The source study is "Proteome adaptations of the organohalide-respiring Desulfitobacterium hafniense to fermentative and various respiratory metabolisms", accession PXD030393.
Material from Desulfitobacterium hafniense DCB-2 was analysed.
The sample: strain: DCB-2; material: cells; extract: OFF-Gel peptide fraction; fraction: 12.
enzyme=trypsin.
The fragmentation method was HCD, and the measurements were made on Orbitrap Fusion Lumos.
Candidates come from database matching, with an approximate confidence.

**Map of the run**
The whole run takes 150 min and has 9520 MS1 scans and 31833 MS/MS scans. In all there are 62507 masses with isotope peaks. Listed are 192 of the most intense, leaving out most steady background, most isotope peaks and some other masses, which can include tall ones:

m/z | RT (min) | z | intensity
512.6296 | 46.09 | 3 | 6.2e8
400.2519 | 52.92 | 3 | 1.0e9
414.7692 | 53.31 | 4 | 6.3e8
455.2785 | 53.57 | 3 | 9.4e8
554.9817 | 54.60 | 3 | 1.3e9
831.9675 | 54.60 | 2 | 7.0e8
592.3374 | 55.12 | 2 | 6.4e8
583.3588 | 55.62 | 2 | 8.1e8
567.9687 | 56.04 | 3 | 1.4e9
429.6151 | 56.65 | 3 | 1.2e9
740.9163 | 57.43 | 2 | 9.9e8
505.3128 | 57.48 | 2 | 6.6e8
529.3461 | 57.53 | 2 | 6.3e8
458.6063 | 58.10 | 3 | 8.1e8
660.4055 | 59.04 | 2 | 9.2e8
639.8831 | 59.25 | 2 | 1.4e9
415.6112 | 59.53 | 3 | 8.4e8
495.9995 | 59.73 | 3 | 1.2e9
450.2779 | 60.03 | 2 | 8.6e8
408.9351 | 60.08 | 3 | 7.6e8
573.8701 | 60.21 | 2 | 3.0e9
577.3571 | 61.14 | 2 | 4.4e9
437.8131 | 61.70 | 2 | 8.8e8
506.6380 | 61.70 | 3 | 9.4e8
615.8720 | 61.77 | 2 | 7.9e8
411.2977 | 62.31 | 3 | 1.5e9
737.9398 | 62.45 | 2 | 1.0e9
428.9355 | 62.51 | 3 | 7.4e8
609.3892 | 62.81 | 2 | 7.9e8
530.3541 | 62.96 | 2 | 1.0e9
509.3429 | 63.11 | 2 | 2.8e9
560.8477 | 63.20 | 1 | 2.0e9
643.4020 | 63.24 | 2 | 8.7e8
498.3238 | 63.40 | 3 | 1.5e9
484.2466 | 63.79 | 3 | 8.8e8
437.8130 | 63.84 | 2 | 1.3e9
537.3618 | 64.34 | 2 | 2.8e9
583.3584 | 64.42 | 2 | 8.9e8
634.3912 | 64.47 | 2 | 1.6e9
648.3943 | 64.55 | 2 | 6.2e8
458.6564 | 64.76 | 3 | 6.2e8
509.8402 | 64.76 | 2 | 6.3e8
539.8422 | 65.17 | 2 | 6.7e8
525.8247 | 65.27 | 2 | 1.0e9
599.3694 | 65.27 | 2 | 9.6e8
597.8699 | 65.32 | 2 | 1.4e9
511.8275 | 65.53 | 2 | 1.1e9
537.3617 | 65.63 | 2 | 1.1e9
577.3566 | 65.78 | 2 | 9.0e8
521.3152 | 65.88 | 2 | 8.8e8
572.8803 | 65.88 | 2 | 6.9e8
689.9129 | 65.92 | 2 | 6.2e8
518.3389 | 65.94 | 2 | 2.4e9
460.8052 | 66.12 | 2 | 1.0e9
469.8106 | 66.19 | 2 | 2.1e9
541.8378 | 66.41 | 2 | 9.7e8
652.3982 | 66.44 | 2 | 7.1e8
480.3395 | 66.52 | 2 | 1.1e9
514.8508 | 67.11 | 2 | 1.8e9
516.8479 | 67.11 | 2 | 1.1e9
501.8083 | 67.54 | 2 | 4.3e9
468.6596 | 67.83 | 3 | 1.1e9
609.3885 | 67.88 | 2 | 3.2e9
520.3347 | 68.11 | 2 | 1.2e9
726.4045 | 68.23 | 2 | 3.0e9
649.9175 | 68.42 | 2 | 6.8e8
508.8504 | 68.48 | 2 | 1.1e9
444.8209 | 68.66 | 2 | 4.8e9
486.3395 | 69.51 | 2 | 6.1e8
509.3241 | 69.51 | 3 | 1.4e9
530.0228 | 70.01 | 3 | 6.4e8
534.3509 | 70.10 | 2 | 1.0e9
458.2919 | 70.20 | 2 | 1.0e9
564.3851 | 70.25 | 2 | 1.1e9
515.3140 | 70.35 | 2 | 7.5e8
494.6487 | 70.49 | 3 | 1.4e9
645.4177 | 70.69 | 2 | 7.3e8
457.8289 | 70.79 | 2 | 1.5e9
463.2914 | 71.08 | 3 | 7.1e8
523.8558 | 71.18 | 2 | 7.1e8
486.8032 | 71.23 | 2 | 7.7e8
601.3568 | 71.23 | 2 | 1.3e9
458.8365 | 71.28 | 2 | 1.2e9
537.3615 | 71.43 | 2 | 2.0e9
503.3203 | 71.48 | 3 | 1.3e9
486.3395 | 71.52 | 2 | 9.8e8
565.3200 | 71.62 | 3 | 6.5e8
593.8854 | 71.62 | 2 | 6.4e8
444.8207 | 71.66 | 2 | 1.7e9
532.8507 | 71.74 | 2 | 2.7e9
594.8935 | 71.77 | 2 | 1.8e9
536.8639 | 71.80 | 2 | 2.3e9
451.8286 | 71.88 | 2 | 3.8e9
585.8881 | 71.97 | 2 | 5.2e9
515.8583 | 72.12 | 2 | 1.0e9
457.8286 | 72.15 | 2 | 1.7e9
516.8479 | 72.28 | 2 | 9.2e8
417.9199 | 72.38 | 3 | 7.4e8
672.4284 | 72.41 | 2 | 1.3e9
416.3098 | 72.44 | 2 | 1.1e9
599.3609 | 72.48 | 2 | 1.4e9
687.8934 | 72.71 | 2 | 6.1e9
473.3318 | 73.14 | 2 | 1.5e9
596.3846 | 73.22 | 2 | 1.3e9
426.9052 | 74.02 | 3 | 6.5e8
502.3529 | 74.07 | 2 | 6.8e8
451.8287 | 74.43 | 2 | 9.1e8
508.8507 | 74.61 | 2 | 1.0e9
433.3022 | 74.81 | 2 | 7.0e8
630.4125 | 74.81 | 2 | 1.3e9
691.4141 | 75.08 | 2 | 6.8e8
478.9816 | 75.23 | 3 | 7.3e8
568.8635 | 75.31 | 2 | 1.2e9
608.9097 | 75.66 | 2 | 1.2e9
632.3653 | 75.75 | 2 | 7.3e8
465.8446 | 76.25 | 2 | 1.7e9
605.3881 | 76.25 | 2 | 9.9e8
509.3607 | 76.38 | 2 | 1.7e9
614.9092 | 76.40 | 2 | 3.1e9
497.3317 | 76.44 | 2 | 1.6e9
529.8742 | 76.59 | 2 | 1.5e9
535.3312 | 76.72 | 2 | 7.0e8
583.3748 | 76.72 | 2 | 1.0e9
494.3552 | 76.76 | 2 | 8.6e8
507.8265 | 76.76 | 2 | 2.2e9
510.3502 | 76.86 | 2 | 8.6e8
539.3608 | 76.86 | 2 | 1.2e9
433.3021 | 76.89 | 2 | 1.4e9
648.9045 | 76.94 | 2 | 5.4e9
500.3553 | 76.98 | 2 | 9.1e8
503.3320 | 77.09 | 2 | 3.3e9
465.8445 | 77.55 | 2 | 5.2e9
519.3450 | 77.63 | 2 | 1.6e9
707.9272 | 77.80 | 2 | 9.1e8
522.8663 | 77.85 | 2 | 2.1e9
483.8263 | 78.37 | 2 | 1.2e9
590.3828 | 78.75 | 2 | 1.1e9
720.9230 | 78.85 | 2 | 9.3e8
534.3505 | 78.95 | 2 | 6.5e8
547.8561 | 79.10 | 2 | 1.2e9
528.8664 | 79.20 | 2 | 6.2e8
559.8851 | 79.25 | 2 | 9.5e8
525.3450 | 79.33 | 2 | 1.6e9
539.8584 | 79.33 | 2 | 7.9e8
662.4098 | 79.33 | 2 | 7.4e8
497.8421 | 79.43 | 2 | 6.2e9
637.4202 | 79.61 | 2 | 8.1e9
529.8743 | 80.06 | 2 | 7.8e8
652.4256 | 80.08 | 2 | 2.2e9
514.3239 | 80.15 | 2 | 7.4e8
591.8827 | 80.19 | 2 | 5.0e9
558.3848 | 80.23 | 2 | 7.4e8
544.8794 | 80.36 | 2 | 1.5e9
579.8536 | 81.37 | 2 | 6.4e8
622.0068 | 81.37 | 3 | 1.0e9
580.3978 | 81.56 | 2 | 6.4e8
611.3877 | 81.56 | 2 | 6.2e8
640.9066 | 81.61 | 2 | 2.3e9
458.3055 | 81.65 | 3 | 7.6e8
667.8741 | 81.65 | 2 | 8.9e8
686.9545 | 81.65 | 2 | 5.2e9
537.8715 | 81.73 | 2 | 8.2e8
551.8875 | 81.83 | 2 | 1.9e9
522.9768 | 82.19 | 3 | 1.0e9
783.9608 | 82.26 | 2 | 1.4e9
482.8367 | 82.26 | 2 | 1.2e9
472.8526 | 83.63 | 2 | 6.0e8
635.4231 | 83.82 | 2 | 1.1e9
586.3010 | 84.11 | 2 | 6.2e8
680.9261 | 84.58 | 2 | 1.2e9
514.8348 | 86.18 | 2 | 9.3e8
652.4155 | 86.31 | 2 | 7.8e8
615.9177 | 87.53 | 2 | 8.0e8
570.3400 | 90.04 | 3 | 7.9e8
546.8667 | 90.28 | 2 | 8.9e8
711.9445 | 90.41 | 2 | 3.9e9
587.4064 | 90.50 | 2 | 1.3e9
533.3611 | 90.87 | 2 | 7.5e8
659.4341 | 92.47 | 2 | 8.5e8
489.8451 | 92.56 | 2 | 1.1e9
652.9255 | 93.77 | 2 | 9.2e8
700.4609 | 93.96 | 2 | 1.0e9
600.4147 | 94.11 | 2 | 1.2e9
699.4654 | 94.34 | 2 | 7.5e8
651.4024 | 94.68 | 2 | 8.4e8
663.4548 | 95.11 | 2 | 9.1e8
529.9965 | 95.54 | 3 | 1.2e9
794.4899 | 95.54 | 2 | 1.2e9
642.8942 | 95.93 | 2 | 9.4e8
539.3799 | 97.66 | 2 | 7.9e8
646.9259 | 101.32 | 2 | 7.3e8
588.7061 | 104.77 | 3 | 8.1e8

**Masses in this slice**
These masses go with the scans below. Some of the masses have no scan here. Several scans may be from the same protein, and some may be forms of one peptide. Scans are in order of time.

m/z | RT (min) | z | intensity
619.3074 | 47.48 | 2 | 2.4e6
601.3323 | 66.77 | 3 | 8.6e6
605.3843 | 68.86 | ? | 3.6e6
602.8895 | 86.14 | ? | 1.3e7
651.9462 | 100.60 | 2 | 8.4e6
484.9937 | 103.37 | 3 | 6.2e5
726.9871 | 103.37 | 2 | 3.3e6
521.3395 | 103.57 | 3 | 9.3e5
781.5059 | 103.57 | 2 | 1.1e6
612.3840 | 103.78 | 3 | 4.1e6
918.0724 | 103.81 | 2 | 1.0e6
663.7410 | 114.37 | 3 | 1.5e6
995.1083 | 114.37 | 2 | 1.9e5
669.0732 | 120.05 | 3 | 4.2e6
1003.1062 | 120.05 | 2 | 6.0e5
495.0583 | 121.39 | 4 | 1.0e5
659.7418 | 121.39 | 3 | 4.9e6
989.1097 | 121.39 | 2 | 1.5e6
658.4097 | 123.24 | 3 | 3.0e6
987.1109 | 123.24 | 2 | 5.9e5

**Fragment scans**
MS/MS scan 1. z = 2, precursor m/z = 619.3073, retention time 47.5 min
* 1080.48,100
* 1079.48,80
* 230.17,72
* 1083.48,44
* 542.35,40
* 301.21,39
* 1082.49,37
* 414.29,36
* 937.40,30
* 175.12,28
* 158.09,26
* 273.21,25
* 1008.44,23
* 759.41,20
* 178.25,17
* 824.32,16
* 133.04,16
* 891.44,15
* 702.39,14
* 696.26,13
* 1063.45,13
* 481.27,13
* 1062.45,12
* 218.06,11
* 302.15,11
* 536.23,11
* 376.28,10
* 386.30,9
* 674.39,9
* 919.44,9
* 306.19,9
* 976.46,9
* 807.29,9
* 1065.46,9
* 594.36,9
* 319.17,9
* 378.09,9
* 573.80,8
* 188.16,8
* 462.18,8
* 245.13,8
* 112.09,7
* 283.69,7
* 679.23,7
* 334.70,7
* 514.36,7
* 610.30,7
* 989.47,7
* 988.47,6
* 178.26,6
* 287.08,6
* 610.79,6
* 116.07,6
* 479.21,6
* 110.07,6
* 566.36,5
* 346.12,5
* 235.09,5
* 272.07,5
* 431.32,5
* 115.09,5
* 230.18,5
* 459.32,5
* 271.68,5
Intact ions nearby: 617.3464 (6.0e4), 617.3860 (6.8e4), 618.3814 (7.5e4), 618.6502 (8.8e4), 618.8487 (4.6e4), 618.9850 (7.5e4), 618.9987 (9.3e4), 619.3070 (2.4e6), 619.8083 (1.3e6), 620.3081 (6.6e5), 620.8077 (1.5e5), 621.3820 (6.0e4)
Hits:
* [TMT6plex]-ALQC[Carbamidomethyl]GC[Carbamidomethyl]GSR: 99%
Annotated peaks: 230.17 -> cleaved tag; 542.35 -> b3; 301.21 -> b1; 414.29 -> b2; 937.40 -> y8; 175.12 -> y1; 158.09 -> y1-NH3; 273.21 -> a1; 759.41 -> b5; 824.32 -> y7; 133.04 -> imm(C(cam)); 891.44 -> a6; 702.39 -> b4; 696.26 -> y6; 302.15 -> y3-NH3; 536.23 -> y5; 386.30 -> a2; 674.39 -> a4; 919.44 -> b6; 976.46 -> b7; 807.29 -> y7-NH3; 319.17 -> y3; 378.09 -> int C[Carbamidomethyl]GC[Carbamidomethyl]; 462.18 -> y4-NH3; 245.13 -> y2-NH3; 112.09 -> imm(R-NH3); 679.23 -> y6-NH3; 514.36 -> a3; 610.30 -> p-H2O 2+; 610.79 -> p-NH3 2+; 479.21 -> y4; 346.12 -> int QC[Carbamidomethyl]G

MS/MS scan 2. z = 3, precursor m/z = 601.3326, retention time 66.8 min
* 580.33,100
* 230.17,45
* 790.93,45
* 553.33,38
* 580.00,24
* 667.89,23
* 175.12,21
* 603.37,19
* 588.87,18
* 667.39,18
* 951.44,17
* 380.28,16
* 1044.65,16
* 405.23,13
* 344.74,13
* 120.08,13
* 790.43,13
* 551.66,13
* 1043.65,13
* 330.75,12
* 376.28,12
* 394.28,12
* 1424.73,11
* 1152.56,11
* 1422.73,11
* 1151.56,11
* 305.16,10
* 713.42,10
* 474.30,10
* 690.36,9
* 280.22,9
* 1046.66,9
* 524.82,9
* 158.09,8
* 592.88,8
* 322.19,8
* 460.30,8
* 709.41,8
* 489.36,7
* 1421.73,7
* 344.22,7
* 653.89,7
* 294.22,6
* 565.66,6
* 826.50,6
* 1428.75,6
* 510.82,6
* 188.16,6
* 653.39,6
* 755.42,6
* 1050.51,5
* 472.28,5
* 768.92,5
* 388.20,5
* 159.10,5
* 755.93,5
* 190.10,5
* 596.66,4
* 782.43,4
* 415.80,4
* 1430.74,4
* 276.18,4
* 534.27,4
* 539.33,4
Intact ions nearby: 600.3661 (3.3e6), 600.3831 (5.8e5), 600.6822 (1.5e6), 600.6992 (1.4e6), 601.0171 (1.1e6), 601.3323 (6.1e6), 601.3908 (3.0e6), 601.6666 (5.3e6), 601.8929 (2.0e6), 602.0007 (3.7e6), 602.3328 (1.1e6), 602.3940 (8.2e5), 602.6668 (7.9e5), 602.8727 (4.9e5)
Hits:
* [TMT6plex]-K[TMT6plex]TVC[Carbamidomethyl]TGVEM[Oxidation]FR: 99%
Annotated peaks: 230.17 -> cleaved tag; 553.33 -> b6 2+; 580.00 -> p-CH4SO 3+; 667.89 -> b8 2+ isotope; 175.12 -> y1; 667.39 -> b8 2+; 951.44 -> y8-CH4SO; 405.23 -> y3-CH4SO; 344.74 -> b2 2+; 120.08 -> imm(F); 394.28 -> b3 2+; 1152.56 -> y10-CH4SO isotope; 1151.56 -> y10-CH4SO; 305.16 -> y2-NH3; 474.30 -> b4 2+; 690.36 -> y6-CH4SO; 524.82 -> b5 2+; 158.09 -> y1-NH3; 322.19 -> y2; 294.22 -> b1 2+; 1050.51 -> y9-CH4SO; 534.27 -> y4-CH4SO

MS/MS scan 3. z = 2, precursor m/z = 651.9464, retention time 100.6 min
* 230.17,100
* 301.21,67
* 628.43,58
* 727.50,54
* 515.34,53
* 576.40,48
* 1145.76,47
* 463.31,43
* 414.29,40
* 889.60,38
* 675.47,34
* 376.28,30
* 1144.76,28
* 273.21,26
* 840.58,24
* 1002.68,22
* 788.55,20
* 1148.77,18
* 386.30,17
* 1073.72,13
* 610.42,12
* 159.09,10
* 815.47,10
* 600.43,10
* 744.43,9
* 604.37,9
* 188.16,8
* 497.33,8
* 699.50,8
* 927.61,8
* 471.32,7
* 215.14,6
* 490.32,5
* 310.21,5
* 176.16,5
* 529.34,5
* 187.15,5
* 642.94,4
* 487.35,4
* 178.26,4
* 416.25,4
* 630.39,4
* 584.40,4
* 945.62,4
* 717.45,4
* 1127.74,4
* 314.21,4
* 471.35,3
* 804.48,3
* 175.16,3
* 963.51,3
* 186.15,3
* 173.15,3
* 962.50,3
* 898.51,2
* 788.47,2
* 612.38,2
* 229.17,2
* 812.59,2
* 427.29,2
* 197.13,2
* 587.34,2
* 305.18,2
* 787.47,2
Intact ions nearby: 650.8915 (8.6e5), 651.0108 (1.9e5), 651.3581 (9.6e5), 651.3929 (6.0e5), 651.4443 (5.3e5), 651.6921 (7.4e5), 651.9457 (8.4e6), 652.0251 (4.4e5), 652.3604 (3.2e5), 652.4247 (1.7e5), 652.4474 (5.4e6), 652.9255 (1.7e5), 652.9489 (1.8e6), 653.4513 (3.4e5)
Hits:
* [TMT6plex]-AITLVLSK[TMT6plex]: 99%
Annotated peaks: 230.17 -> cleaved tag; 301.21 -> b1; 628.43 -> b4; 727.50 -> b5; 515.34 -> b3; 576.40 -> y3; 463.31 -> y2; 414.29 -> b2; 889.60 -> y6; 675.47 -> y4; 376.28 -> y1; 273.21 -> a1; 840.58 -> b6; 1002.68 -> y7; 788.55 -> y5; 386.30 -> a2; 610.42 -> b4-H2O; 600.43 -> a4; 497.33 -> b3-H2O; 699.50 -> a5; 927.61 -> b7; 215.14 -> int IT; 187.15 -> int IT-CO; 642.94 -> p-H2O 2+; 487.35 -> a3; 314.21 -> int TLV; 812.59 -> a6; 427.29 -> int ITLV; 197.13 -> int IT-H2O

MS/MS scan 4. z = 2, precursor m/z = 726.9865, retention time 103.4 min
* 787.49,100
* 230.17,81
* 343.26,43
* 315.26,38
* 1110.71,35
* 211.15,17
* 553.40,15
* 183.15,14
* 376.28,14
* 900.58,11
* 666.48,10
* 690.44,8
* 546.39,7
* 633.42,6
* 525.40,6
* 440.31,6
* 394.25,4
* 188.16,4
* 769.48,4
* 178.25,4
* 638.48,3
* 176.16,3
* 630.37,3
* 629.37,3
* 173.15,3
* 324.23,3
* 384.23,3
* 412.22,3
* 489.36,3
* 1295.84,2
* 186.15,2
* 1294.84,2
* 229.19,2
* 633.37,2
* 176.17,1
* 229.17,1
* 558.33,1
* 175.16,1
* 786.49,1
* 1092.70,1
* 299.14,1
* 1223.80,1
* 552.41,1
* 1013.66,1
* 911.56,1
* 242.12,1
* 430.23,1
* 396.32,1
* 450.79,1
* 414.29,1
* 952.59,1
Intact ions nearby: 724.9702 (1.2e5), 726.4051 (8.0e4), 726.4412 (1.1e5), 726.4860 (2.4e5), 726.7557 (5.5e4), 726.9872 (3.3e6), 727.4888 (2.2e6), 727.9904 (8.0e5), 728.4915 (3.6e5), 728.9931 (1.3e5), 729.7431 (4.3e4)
Hits:
* [TMT6plex]-IPIIPGSGLK[TMT6plex]: 99%
Annotated peaks: 787.49 -> y6; 230.17 -> cleaved tag; 343.26 -> b1; 315.26 -> a1; 1110.71 -> y9; 211.15 -> int PI; 553.40 -> b3; 183.15 -> int PI-CO; 376.28 -> y1; 900.58 -> y7; 666.48 -> b4; 690.44 -> y5; 546.39 -> y3; 633.42 -> y4; 525.40 -> a3; 440.31 -> b2; 394.25 -> y6 2+; 769.48 -> y6-H2O; 638.48 -> a4; 324.23 -> int PII; 412.22 -> int PGSGL; 489.36 -> y2; 1092.70 -> y9-H2O; 299.14 -> int PGSG; 1013.66 -> y8; 242.12 -> int PGS; 450.79 -> y7 2+

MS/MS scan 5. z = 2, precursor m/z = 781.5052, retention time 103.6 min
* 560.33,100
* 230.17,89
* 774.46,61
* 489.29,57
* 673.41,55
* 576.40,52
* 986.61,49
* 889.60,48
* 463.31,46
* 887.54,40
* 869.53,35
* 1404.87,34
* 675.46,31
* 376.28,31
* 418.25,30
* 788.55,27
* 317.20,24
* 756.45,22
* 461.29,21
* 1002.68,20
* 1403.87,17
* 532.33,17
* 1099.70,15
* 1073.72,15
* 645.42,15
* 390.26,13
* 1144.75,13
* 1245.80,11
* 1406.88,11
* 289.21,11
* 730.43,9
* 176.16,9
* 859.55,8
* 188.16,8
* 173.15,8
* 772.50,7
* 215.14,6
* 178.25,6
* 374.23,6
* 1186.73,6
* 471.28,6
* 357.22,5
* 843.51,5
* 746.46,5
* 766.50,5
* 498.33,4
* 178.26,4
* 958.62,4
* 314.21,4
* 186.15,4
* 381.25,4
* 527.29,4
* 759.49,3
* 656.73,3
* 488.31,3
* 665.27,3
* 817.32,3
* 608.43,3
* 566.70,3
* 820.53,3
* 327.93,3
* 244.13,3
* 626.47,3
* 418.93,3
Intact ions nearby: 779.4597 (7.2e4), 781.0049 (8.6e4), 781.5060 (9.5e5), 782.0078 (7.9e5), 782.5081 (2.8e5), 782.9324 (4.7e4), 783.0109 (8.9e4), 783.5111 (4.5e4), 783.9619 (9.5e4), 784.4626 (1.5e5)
Relative to scan 3, this peptide measures about 259.12 Da heavier. Recurring here: that scan's y1, y2, y3, y4, y5, y6 and y7. Moved by the same mass: that scan's b1 to 560.33 (b4 here), b2 to 673.41 (b5 here), b3 to 774.46 (b6 here), b4 to 887.54 (b7 here), b5 to 986.61 (b8 here).
Hits:
* [TMT6plex]-STAAITLVLSK[TMT6plex]: 99%
Annotated peaks: 560.33 -> b4; 230.17 -> cleaved tag; 774.46 -> b6; 489.29 -> b3; 673.41 -> b5; 576.40 -> y3; 986.61 -> b8; 889.60 -> y6; 463.31 -> y2; 887.54 -> b7; 869.53 -> b7-H2O; 675.46 -> y4; 376.28 -> y1; 418.25 -> b2; 788.55 -> y5; 317.20 -> b1; 756.45 -> b6-H2O; 461.29 -> a3; 1002.68 -> y7; 532.33 -> a4; 1099.70 -> b9; 1073.72 -> y8; 645.42 -> a5; 390.26 -> a2; 1144.75 -> y9; 1245.80 -> y10; 289.21 -> a1; 859.55 -> a7; 772.50 -> p-H2O 2+; 215.14 -> int IT; 1186.73 -> b10; 471.28 -> b3-H2O; 357.22 -> int TAAI; 746.46 -> a6; 958.62 -> a8; 314.21 -> int TLV; 244.13 -> int TAA

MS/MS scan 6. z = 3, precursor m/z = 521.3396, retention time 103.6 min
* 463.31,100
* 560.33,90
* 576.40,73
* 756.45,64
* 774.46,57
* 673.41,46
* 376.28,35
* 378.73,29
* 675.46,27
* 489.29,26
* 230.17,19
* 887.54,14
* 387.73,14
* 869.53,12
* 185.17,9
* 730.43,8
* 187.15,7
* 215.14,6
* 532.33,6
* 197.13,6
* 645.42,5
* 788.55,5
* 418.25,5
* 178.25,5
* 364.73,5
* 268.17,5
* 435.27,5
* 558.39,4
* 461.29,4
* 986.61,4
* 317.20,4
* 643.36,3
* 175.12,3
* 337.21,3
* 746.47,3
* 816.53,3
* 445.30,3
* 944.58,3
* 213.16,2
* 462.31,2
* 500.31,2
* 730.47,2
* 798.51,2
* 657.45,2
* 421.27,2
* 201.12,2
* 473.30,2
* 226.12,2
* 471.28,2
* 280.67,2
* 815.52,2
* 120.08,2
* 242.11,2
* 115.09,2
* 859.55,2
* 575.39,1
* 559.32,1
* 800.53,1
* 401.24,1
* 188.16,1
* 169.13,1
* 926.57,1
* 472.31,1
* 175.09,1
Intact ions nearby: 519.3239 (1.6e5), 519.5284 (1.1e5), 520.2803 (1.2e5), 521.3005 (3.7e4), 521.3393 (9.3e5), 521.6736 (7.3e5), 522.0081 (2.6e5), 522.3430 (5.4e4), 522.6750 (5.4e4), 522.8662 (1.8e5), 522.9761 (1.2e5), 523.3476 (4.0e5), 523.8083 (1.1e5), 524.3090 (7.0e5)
The same neutral mass as scan 5, at another charge and at about the same time. Shared peaks include that scan's b6, b7, b8, y1, y2, y3, y4 and y5.
Hits:
* [TMT6plex]-STAAITLVLSK[TMT6plex]: 99%
Annotated peaks: 463.31 -> y2; 560.33 -> b4; 576.40 -> y3; 756.45 -> b6-H2O; 774.46 -> b6; 673.41 -> b5; 376.28 -> y1; 675.46 -> y4; 489.29 -> b3; 230.17 -> cleaved tag; 887.54 -> b7; 869.53 -> b7-H2O; 185.17 -> int LV-CO; 187.15 -> int IT-CO; 215.14 -> int IT; 532.33 -> a4; 197.13 -> int IT-H2O; 645.42 -> a5; 788.55 -> y5; 418.25 -> b2; 558.39 -> y3-H2O; 461.29 -> a3; 986.61 -> b8; 317.20 -> b1; 746.47 -> a6; 445.30 -> y6 2+; 213.16 -> int LV; 657.45 -> y4-H2O; 201.12 -> int LS; 471.28 -> b3-H2O; 859.55 -> a7

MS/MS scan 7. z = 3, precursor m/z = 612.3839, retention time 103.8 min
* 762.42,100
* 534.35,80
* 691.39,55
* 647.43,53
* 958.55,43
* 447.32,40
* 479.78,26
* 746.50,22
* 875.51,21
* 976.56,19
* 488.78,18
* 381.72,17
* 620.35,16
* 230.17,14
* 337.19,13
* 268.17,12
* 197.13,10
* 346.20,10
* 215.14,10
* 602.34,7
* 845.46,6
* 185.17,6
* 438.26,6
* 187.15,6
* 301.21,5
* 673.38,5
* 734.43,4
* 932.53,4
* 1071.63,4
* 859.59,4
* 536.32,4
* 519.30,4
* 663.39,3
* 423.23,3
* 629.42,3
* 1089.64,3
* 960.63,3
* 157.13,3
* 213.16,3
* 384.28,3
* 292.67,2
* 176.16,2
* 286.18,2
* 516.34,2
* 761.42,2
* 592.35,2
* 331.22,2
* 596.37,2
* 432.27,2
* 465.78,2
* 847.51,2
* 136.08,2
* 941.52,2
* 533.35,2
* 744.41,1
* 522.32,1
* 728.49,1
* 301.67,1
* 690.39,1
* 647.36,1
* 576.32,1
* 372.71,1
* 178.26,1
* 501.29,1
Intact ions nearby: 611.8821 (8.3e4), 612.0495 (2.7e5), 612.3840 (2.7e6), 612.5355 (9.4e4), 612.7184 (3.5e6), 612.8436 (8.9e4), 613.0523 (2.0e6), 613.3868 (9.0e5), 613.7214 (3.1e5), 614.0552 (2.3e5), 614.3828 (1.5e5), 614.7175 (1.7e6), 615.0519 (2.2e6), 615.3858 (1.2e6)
Hits:
* [TMT6plex]-TTSTAAITLVLSK[TMT6plex]A: 99%
Annotated peaks: 762.42 -> b6; 534.35 -> y3; 691.39 -> b5; 647.43 -> y4; 958.55 -> b8-H2O; 447.32 -> y2; 746.50 -> y5; 875.51 -> b7; 976.56 -> b8; 620.35 -> b4; 230.17 -> cleaved tag; 268.17 -> int AIT-H2O; 197.13 -> int IT-H2O; 215.14 -> int IT; 602.34 -> b4-H2O; 185.17 -> int LV-CO; 187.15 -> int IT-CO; 673.38 -> b5-H2O; 734.43 -> a6; 1071.63 -> b9-H2O; 859.59 -> y6; 519.30 -> b3; 663.39 -> a5; 629.42 -> y4-H2O; 1089.64 -> b9; 960.63 -> y7; 213.16 -> int LV; 286.18 -> int AIT; 516.34 -> y3-H2O; 592.35 -> a4; 331.22 -> b1; 432.27 -> b2; 847.51 -> a7; 744.41 -> b6-H2O; 728.49 -> y5-H2O; 501.29 -> b3-H2O

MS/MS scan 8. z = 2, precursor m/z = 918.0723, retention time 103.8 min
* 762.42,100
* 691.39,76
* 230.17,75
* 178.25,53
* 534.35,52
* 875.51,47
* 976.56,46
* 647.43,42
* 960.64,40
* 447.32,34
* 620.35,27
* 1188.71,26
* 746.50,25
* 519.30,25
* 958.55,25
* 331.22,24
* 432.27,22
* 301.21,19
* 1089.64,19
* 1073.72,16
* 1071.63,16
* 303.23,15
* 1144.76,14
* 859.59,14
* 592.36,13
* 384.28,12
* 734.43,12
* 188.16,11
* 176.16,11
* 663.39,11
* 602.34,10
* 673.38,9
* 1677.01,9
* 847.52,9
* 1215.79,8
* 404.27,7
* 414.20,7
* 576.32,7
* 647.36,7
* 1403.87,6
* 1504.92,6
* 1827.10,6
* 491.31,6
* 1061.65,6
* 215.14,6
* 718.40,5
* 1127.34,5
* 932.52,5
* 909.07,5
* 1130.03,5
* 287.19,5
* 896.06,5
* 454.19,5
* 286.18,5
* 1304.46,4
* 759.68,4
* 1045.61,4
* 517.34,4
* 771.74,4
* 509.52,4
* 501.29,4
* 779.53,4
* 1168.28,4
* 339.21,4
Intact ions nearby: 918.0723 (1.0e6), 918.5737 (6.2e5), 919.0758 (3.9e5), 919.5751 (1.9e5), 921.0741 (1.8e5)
The same neutral mass as scan 7, in a different charge state and at about the same time. Recurring here: scan 7's b8, b9, y2, y3, y4, y5, y6 and y7.
Hits:
* [TMT6plex]-TTSTAAITLVLSK[TMT6plex]A: 99%
Annotated peaks: 762.42 -> b6; 691.39 -> b5; 230.17 -> cleaved tag; 534.35 -> y3; 875.51 -> b7; 976.56 -> b8; 647.43 -> y4; 960.64 -> y7; 447.32 -> y2; 620.35 -> b4; 1188.71 -> b10; 746.50 -> y5; 519.30 -> b3; 958.55 -> b8-H2O; 331.22 -> b1; 432.27 -> b2; 1089.64 -> b9; 1073.72 -> y8; 1071.63 -> b9-H2O; 303.23 -> a1; 1144.76 -> y9; 859.59 -> y6; 592.36 -> a4; 734.43 -> a6; 663.39 -> a5; 602.34 -> b4-H2O; 673.38 -> b5-H2O; 847.52 -> a7; 1215.79 -> y10; 404.27 -> a2; 1403.87 -> y12; 1504.92 -> y13; 491.31 -> a3; 1061.65 -> a9; 215.14 -> int IT; 909.07 -> p-H2O 2+; 286.18 -> int AIT; 501.29 -> b3-H2O

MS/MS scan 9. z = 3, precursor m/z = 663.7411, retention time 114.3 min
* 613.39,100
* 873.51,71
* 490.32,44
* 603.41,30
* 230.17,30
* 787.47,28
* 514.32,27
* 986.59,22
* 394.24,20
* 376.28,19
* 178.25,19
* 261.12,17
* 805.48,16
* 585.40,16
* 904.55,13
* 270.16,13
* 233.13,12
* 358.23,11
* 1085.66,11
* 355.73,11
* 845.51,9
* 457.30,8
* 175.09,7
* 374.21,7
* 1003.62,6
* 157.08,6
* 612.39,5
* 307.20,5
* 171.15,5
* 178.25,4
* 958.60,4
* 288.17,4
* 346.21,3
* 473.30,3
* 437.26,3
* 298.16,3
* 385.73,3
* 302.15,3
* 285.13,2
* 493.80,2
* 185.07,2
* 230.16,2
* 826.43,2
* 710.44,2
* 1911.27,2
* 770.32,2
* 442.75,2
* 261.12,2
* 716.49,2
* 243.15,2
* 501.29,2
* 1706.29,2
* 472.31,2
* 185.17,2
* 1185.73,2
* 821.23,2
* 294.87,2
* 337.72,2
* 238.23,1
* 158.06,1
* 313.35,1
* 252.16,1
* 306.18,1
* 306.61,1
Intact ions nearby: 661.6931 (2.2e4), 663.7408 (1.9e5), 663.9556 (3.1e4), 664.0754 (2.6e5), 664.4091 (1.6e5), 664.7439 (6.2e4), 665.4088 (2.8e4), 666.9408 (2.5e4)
Hits:
* [TMT6plex]-QVGVPYIVVW[Oxidation]LNK[TMT6plex]: 90%
Annotated peaks: 613.39 -> b4; 873.51 -> b6; 490.32 -> y2; 603.41 -> y3; 230.17 -> cleaved tag; 787.47 -> y4-H2O; 514.32 -> b3; 986.59 -> b7; 376.28 -> y1; 261.12 -> int PY; 805.48 -> y4; 585.40 -> y3-H2O; 904.55 -> y5; 233.13 -> int PY-CO; 358.23 -> b1; 1085.66 -> b8; 845.51 -> a6; 457.30 -> b2; 374.21 -> int PYI; 1003.62 -> y6; 958.60 -> a7; 473.30 -> y2-NH3; 302.15 -> int VW[Oxidation]; 493.80 -> y6-NH3 2+; 710.44 -> b5; 472.31 -> y2-H2O

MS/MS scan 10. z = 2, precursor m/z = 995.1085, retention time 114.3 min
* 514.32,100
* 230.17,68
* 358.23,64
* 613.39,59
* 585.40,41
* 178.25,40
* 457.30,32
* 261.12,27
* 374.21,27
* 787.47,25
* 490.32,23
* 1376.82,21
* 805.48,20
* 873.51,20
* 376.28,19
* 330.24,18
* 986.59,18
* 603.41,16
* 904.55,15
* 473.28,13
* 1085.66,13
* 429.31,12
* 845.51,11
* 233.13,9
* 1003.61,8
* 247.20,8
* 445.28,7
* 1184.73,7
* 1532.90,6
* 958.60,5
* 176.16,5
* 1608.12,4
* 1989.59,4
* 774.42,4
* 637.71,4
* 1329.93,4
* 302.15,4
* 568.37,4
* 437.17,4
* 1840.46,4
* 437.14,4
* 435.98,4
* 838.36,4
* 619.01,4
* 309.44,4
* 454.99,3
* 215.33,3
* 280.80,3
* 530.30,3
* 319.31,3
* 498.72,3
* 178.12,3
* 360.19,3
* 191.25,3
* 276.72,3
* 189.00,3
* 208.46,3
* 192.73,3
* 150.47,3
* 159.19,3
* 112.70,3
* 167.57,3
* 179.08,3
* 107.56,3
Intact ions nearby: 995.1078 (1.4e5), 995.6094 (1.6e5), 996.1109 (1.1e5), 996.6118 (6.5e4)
Same neutral mass as scan 9, in a different charge state and at about the same time. The peaks in common include that scan's b7, b8, y1, y2, y3, y4, y5 and y6.
Hits:
* [TMT6plex]-QVGVPYIVVW[Oxidation]LNK[TMT6plex]: 90%
Annotated peaks: 514.32 -> b3; 230.17 -> cleaved tag; 358.23 -> b1; 613.39 -> b4; 585.40 -> y3-H2O; 457.30 -> b2; 261.12 -> int PY; 374.21 -> int PYI; 787.47 -> y4-H2O; 490.32 -> y2; 1376.82 -> y9; 805.48 -> y4; 873.51 -> b6; 376.28 -> y1; 330.24 -> a1; 986.59 -> b7; 603.41 -> y3; 904.55 -> y5; 473.28 -> int VPYI; 1085.66 -> b8; 429.31 -> a2; 845.51 -> a6; 233.13 -> int PY-CO; 1003.61 -> y6; 1184.73 -> b9; 1532.90 -> y11; 958.60 -> a7; 774.42 -> int PYIVVW[Oxidation]; 302.15 -> int VW[Oxidation]; 360.19 -> int VPY

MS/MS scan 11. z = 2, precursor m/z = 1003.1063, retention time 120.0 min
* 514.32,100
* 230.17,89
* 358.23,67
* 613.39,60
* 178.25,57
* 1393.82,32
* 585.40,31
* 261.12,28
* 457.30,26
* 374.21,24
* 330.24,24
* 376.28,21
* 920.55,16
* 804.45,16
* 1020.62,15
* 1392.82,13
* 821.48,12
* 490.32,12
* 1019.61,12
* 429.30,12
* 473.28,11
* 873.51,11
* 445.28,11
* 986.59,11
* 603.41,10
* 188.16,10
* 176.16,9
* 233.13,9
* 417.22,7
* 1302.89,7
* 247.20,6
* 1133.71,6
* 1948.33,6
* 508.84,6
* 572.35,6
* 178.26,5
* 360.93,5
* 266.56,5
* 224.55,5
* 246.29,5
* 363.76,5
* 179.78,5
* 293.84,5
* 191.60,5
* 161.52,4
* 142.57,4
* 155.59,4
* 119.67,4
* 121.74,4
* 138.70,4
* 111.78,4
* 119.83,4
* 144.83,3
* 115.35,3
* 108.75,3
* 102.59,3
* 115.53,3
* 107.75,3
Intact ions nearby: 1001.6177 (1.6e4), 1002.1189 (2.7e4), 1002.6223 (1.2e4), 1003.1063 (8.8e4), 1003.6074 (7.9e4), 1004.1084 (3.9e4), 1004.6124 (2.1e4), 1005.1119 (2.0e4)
Compared with scan 10, this peptide measures about 16.00 Da heavier. The peaks in common include scan 10's b2, b3, b4, b6, b7, y1, y2 and y3. Moved by the same mass: that scan's y4 to 821.48, y5 to 920.55, y6 to 1019.61, y9 to 1392.82.
Hits:
* [TMT6plex]-QVGVPYIVVW[Dioxidation]LNK[TMT6plex]: 90%
Annotated peaks: 514.32 -> b3; 230.17 -> cleaved tag; 358.23 -> b1; 613.39 -> b4; 585.40 -> y3-H2O; 261.12 -> int PY; 457.30 -> b2; 374.21 -> int PYI; 330.24 -> a1; 376.28 -> y1; 920.55 -> y5; 804.45 -> y4-NH3; 1020.62 -> y6 isotope; 1392.82 -> y9; 821.48 -> y4; 490.32 -> y2; 1019.61 -> y6; 429.30 -> a2; 473.28 -> int VPYI; 873.51 -> b6; 986.59 -> b7; 603.41 -> y3; 233.13 -> int PY-CO; 417.22 -> int VVW[Dioxidation]; 572.35 -> int PYIVV

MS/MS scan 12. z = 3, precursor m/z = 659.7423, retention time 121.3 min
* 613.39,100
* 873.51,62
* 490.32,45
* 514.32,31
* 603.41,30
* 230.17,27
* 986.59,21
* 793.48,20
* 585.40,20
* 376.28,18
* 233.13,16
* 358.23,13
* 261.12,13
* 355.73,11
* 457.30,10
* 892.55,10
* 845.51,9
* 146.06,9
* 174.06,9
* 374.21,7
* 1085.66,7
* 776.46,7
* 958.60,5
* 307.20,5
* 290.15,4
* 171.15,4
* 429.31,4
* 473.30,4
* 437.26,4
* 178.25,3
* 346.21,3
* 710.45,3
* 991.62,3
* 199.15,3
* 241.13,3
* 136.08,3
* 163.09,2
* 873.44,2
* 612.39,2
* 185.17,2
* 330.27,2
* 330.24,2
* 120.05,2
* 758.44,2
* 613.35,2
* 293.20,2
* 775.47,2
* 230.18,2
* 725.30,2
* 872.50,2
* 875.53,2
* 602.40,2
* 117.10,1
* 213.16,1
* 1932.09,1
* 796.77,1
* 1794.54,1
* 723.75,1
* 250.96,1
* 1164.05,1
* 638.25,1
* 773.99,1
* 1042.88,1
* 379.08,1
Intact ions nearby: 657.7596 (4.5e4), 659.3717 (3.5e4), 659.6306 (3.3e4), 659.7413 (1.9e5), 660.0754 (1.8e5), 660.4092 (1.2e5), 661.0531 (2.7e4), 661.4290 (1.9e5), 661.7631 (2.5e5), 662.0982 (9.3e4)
Compared with scan 9, the neutral mass is about 12.00 Da lighter. Shared peaks include that scan's b4, b5, b6, b7, b8, y1, y2 and y3. Shifted by that mass: scan 9's y4 to 793.48, y5 to 892.55, y6 to 991.62.
Hits:
* [TMT6plex]-QVGVPYIVVW[Trp->Kynurenin]LNK[TMT6plex]: 90%
Annotated peaks: 613.39 -> b4; 873.51 -> b6; 490.32 -> y2; 514.32 -> b3; 603.41 -> y3; 230.17 -> cleaved tag; 986.59 -> b7; 793.48 -> y4; 585.40 -> y3-H2O; 376.28 -> y1; 233.13 -> int PY-CO; 358.23 -> b1; 261.12 -> int PY; 457.30 -> b2; 892.55 -> y5; 845.51 -> a6; 374.21 -> int PYI; 1085.66 -> b8; 776.46 -> y4-NH3; 958.60 -> a7; 290.15 -> int VW[Trp->Kynurenin]; 171.15 -> int VV-CO; 429.31 -> a2; 473.30 -> y2-NH3; 710.45 -> b5; 991.62 -> y6; 199.15 -> int VV; 136.08 -> imm(Y); 185.17 -> int IV-CO; 330.24 -> a1; 775.47 -> y4-H2O; 875.53 -> y5-NH3; 213.16 -> int IV

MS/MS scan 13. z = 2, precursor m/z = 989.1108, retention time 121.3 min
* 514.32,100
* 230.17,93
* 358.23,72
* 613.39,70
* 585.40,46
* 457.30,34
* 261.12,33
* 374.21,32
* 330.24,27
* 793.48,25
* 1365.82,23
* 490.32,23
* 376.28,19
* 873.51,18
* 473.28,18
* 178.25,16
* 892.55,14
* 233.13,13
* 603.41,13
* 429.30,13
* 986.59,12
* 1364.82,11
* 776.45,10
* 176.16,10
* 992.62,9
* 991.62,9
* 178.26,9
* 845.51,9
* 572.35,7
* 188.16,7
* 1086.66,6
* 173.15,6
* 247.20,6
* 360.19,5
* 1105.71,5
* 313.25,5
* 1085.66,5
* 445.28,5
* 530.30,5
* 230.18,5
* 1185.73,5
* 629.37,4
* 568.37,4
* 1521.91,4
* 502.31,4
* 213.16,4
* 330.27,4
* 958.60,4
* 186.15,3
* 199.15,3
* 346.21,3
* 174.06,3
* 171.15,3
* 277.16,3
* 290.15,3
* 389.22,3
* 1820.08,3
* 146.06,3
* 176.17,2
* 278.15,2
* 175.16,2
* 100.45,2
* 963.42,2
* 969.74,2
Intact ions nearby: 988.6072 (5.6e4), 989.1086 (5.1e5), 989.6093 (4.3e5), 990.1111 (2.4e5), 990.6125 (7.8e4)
Same neutral mass as scan 12, at another charge and at about the same time. The peaks in common include scan 12's b7, b8, y1, y2, y3, y4, y5 and y6.
Hits:
* [TMT6plex]-QVGVPYIVVW[Trp->Kynurenin]LNK[TMT6plex]: 90%
Annotated peaks: 514.32 -> b3; 230.17 -> cleaved tag; 358.23 -> b1; 613.39 -> b4; 585.40 -> y3-H2O; 457.30 -> b2; 261.12 -> int PY; 374.21 -> int PYI; 330.24 -> a1; 793.48 -> y4; 490.32 -> y2; 376.28 -> y1; 873.51 -> b6; 473.28 -> int VPYI; 892.55 -> y5; 233.13 -> int PY-CO; 603.41 -> y3; 429.30 -> a2; 986.59 -> b7; 1364.82 -> y9; 776.45 -> y4-NH3; 992.62 -> y6 isotope; 991.62 -> y6; 845.51 -> a6; 572.35 -> int PYIVV; 1086.66 -> b8 isotope; 360.19 -> int VPY; 1085.66 -> b8; 502.31 -> int IVVW[Trp->Kynurenin]; 213.16 -> int IV; 958.60 -> a7; 199.15 -> int VV; 171.15 -> int VV-CO; 277.16 -> int YI; 290.15 -> int VW[Trp->Kynurenin]; 389.22 -> int VVW[Trp->Kynurenin]

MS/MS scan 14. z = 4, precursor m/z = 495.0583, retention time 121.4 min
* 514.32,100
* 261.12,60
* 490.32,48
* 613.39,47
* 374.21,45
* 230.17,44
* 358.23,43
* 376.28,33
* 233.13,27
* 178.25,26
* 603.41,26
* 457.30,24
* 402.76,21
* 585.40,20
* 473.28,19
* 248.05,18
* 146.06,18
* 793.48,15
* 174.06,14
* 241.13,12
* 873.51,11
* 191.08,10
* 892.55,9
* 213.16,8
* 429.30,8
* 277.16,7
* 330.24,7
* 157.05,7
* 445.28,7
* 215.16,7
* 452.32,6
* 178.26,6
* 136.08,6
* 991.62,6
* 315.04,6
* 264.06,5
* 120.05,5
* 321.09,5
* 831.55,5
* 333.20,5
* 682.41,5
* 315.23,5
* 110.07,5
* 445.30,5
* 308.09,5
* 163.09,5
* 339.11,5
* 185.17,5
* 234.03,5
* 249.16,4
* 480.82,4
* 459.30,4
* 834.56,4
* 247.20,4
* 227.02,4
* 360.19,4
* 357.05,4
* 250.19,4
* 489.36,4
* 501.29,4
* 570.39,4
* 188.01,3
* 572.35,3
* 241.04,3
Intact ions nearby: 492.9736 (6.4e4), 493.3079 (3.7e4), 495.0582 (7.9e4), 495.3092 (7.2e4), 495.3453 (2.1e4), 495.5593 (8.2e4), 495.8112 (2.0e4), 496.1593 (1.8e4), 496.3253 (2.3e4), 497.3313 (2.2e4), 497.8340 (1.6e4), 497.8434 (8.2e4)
Same neutral mass as scan 12, in a different charge state and at about the same time. The peaks in common include that scan's b4, b6, y1, y2, y3, y4, y5 and y6.
Hits:
* [TMT6plex]-QVGVPYIVVW[Trp->Kynurenin]LNK[TMT6plex]: 90%
Annotated peaks: 514.32 -> b3; 261.12 -> int PY; 490.32 -> y2; 613.39 -> b4; 374.21 -> int PYI; 230.17 -> cleaved tag; 358.23 -> b1; 376.28 -> y1; 233.13 -> int PY-CO; 603.41 -> y3; 457.30 -> b2; 585.40 -> y3-H2O; 473.28 -> int VPYI; 793.48 -> y4; 873.51 -> b6; 892.55 -> y5; 213.16 -> int IV; 429.30 -> a2; 277.16 -> int YI; 330.24 -> a1; 136.08 -> imm(Y); 991.62 -> y6; 185.17 -> int IV-CO; 249.16 -> int YI-CO; 360.19 -> int VPY; 572.35 -> int PYIVV

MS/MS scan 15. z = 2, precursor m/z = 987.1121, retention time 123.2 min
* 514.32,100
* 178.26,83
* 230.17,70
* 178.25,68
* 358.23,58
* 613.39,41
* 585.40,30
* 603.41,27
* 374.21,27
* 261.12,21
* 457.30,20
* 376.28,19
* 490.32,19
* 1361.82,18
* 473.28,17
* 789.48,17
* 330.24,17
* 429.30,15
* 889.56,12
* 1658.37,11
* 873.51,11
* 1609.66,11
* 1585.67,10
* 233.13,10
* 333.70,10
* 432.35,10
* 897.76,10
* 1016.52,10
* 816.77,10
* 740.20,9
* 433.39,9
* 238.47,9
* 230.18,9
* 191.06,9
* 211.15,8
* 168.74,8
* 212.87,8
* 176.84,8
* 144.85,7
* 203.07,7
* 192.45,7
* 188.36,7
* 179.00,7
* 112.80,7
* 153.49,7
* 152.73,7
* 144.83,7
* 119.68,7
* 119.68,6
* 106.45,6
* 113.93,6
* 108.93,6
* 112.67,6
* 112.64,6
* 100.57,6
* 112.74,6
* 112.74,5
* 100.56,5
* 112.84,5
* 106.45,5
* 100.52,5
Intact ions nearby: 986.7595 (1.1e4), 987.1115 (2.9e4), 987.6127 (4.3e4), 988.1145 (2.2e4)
Relative to scan 14, this peptide measures about 3.99 Da lighter. Shared peaks include scan 14's b1, b2, b3, b4, b6, y1, y2 and y3. Moved by the same mass: scan 14's y4 to 789.48.
Hits:
* [TMT6plex]-QVGVPYIVVWLNK[TMT6plex]: 99%
Annotated peaks: 514.32 -> b3; 230.17 -> cleaved tag; 358.23 -> b1; 613.39 -> b4; 585.40 -> y3-H2O; 603.41 -> y3; 374.21 -> int PYI; 457.30 -> b2; 376.28 -> y1; 490.32 -> y2; 473.28 -> int VPYI; 789.48 -> y4; 330.24 -> a1; 429.30 -> a2; 873.51 -> b6

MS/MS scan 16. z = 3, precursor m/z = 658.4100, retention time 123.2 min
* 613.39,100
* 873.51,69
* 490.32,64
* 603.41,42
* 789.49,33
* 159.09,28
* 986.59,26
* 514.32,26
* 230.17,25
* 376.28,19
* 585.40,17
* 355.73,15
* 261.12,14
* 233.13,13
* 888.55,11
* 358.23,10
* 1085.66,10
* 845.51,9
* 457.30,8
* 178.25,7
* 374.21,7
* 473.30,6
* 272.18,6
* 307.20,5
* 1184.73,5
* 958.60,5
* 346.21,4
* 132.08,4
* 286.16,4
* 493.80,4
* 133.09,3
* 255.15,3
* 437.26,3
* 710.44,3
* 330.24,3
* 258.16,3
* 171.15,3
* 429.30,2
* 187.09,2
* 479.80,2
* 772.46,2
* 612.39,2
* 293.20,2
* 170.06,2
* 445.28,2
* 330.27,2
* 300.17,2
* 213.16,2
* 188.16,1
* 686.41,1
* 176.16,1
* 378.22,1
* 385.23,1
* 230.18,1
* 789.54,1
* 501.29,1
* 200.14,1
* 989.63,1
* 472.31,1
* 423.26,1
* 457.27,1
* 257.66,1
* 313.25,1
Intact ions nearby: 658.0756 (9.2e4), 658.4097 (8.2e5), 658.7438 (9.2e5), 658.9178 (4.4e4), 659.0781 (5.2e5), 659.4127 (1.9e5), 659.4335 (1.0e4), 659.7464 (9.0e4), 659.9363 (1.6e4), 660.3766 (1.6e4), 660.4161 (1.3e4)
Same neutral mass as scan 15, in a different charge state and at about the same time. Shared peaks include scan 15's b2, b3, b4, b6, y1, y2, y3 and y4.
Hits:
* [TMT6plex]-QVGVPYIVVWLNK[TMT6plex]: 99%
Annotated peaks: 613.39 -> b4; 873.51 -> b6; 490.32 -> y2; 603.41 -> y3; 789.49 -> y4; 159.09 -> imm(W); 986.59 -> b7; 514.32 -> b3; 230.17 -> cleaved tag; 376.28 -> y1; 585.40 -> y3-H2O; 261.12 -> int PY; 233.13 -> int PY-CO; 888.55 -> y5; 358.23 -> b1; 1085.66 -> b8; 845.51 -> a6; 457.30 -> b2; 374.21 -> int PYI; 473.30 -> y2-NH3; 272.18 -> int WL-CO; 1184.73 -> b9; 958.60 -> a7; 286.16 -> int VW; 710.44 -> b5; 330.24 -> a1; 258.16 -> int VW-CO; 429.30 -> a2; 772.46 -> y4-NH3; 300.17 -> int WL; 213.16 -> int IV; 385.23 -> int VVW; 472.31 -> y2-H2O

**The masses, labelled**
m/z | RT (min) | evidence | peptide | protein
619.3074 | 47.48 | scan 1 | [TMT6plex]-ALQC[Carbamidomethyl]GC[Carbamidomethyl]GSR | tuf
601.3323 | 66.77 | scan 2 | [TMT6plex]-K[TMT6plex]TVC[Carbamidomethyl]TGVEM[Oxidation]FR | tuf
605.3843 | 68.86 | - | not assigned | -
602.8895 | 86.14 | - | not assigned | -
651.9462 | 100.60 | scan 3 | [TMT6plex]-AITLVLSK[TMT6plex] | tuf
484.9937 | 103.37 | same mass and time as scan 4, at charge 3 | [TMT6plex]-IPIIPGSGLK[TMT6plex] | tuf
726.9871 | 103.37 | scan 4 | [TMT6plex]-IPIIPGSGLK[TMT6plex] | tuf
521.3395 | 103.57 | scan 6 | [TMT6plex]-STAAITLVLSK[TMT6plex] | tuf
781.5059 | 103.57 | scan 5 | [TMT6plex]-STAAITLVLSK[TMT6plex] | tuf
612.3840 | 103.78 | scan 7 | [TMT6plex]-TTSTAAITLVLSK[TMT6plex]A | tuf
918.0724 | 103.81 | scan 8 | [TMT6plex]-TTSTAAITLVLSK[TMT6plex]A | tuf
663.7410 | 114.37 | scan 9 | [TMT6plex]-QVGVPYIVVW[Oxidation]LNK[TMT6plex] | tuf
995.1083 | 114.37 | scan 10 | [TMT6plex]-QVGVPYIVVW[Oxidation]LNK[TMT6plex] | tuf
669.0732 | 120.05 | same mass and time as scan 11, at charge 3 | [TMT6plex]-QVGVPYIVVW[Dioxidation]LNK[TMT6plex] | tuf
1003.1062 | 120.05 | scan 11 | [TMT6plex]-QVGVPYIVVW[Dioxidation]LNK[TMT6plex] | tuf
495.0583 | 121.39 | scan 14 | [TMT6plex]-QVGVPYIVVW[Trp->Kynurenin]LNK[TMT6plex] | tuf
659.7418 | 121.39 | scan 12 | [TMT6plex]-QVGVPYIVVW[Trp->Kynurenin]LNK[TMT6plex] | tuf
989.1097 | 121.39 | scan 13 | [TMT6plex]-QVGVPYIVVW[Trp->Kynurenin]LNK[TMT6plex] | tuf
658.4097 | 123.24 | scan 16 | [TMT6plex]-QVGVPYIVVWLNK[TMT6plex] | tuf
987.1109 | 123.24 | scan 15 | [TMT6plex]-QVGVPYIVVWLNK[TMT6plex] | tuf

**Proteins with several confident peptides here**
- Scans 1, 2, 3, 4, 5, 6, 7, 8, 9, 10, 11, 12, 13, 14, 15 and 16: 7 peptides of Elongation factor Tu (tuf, B8G1W4). These scans cover residues 26-39, 125-137, 168-186 and 259-269 of its 400 residues.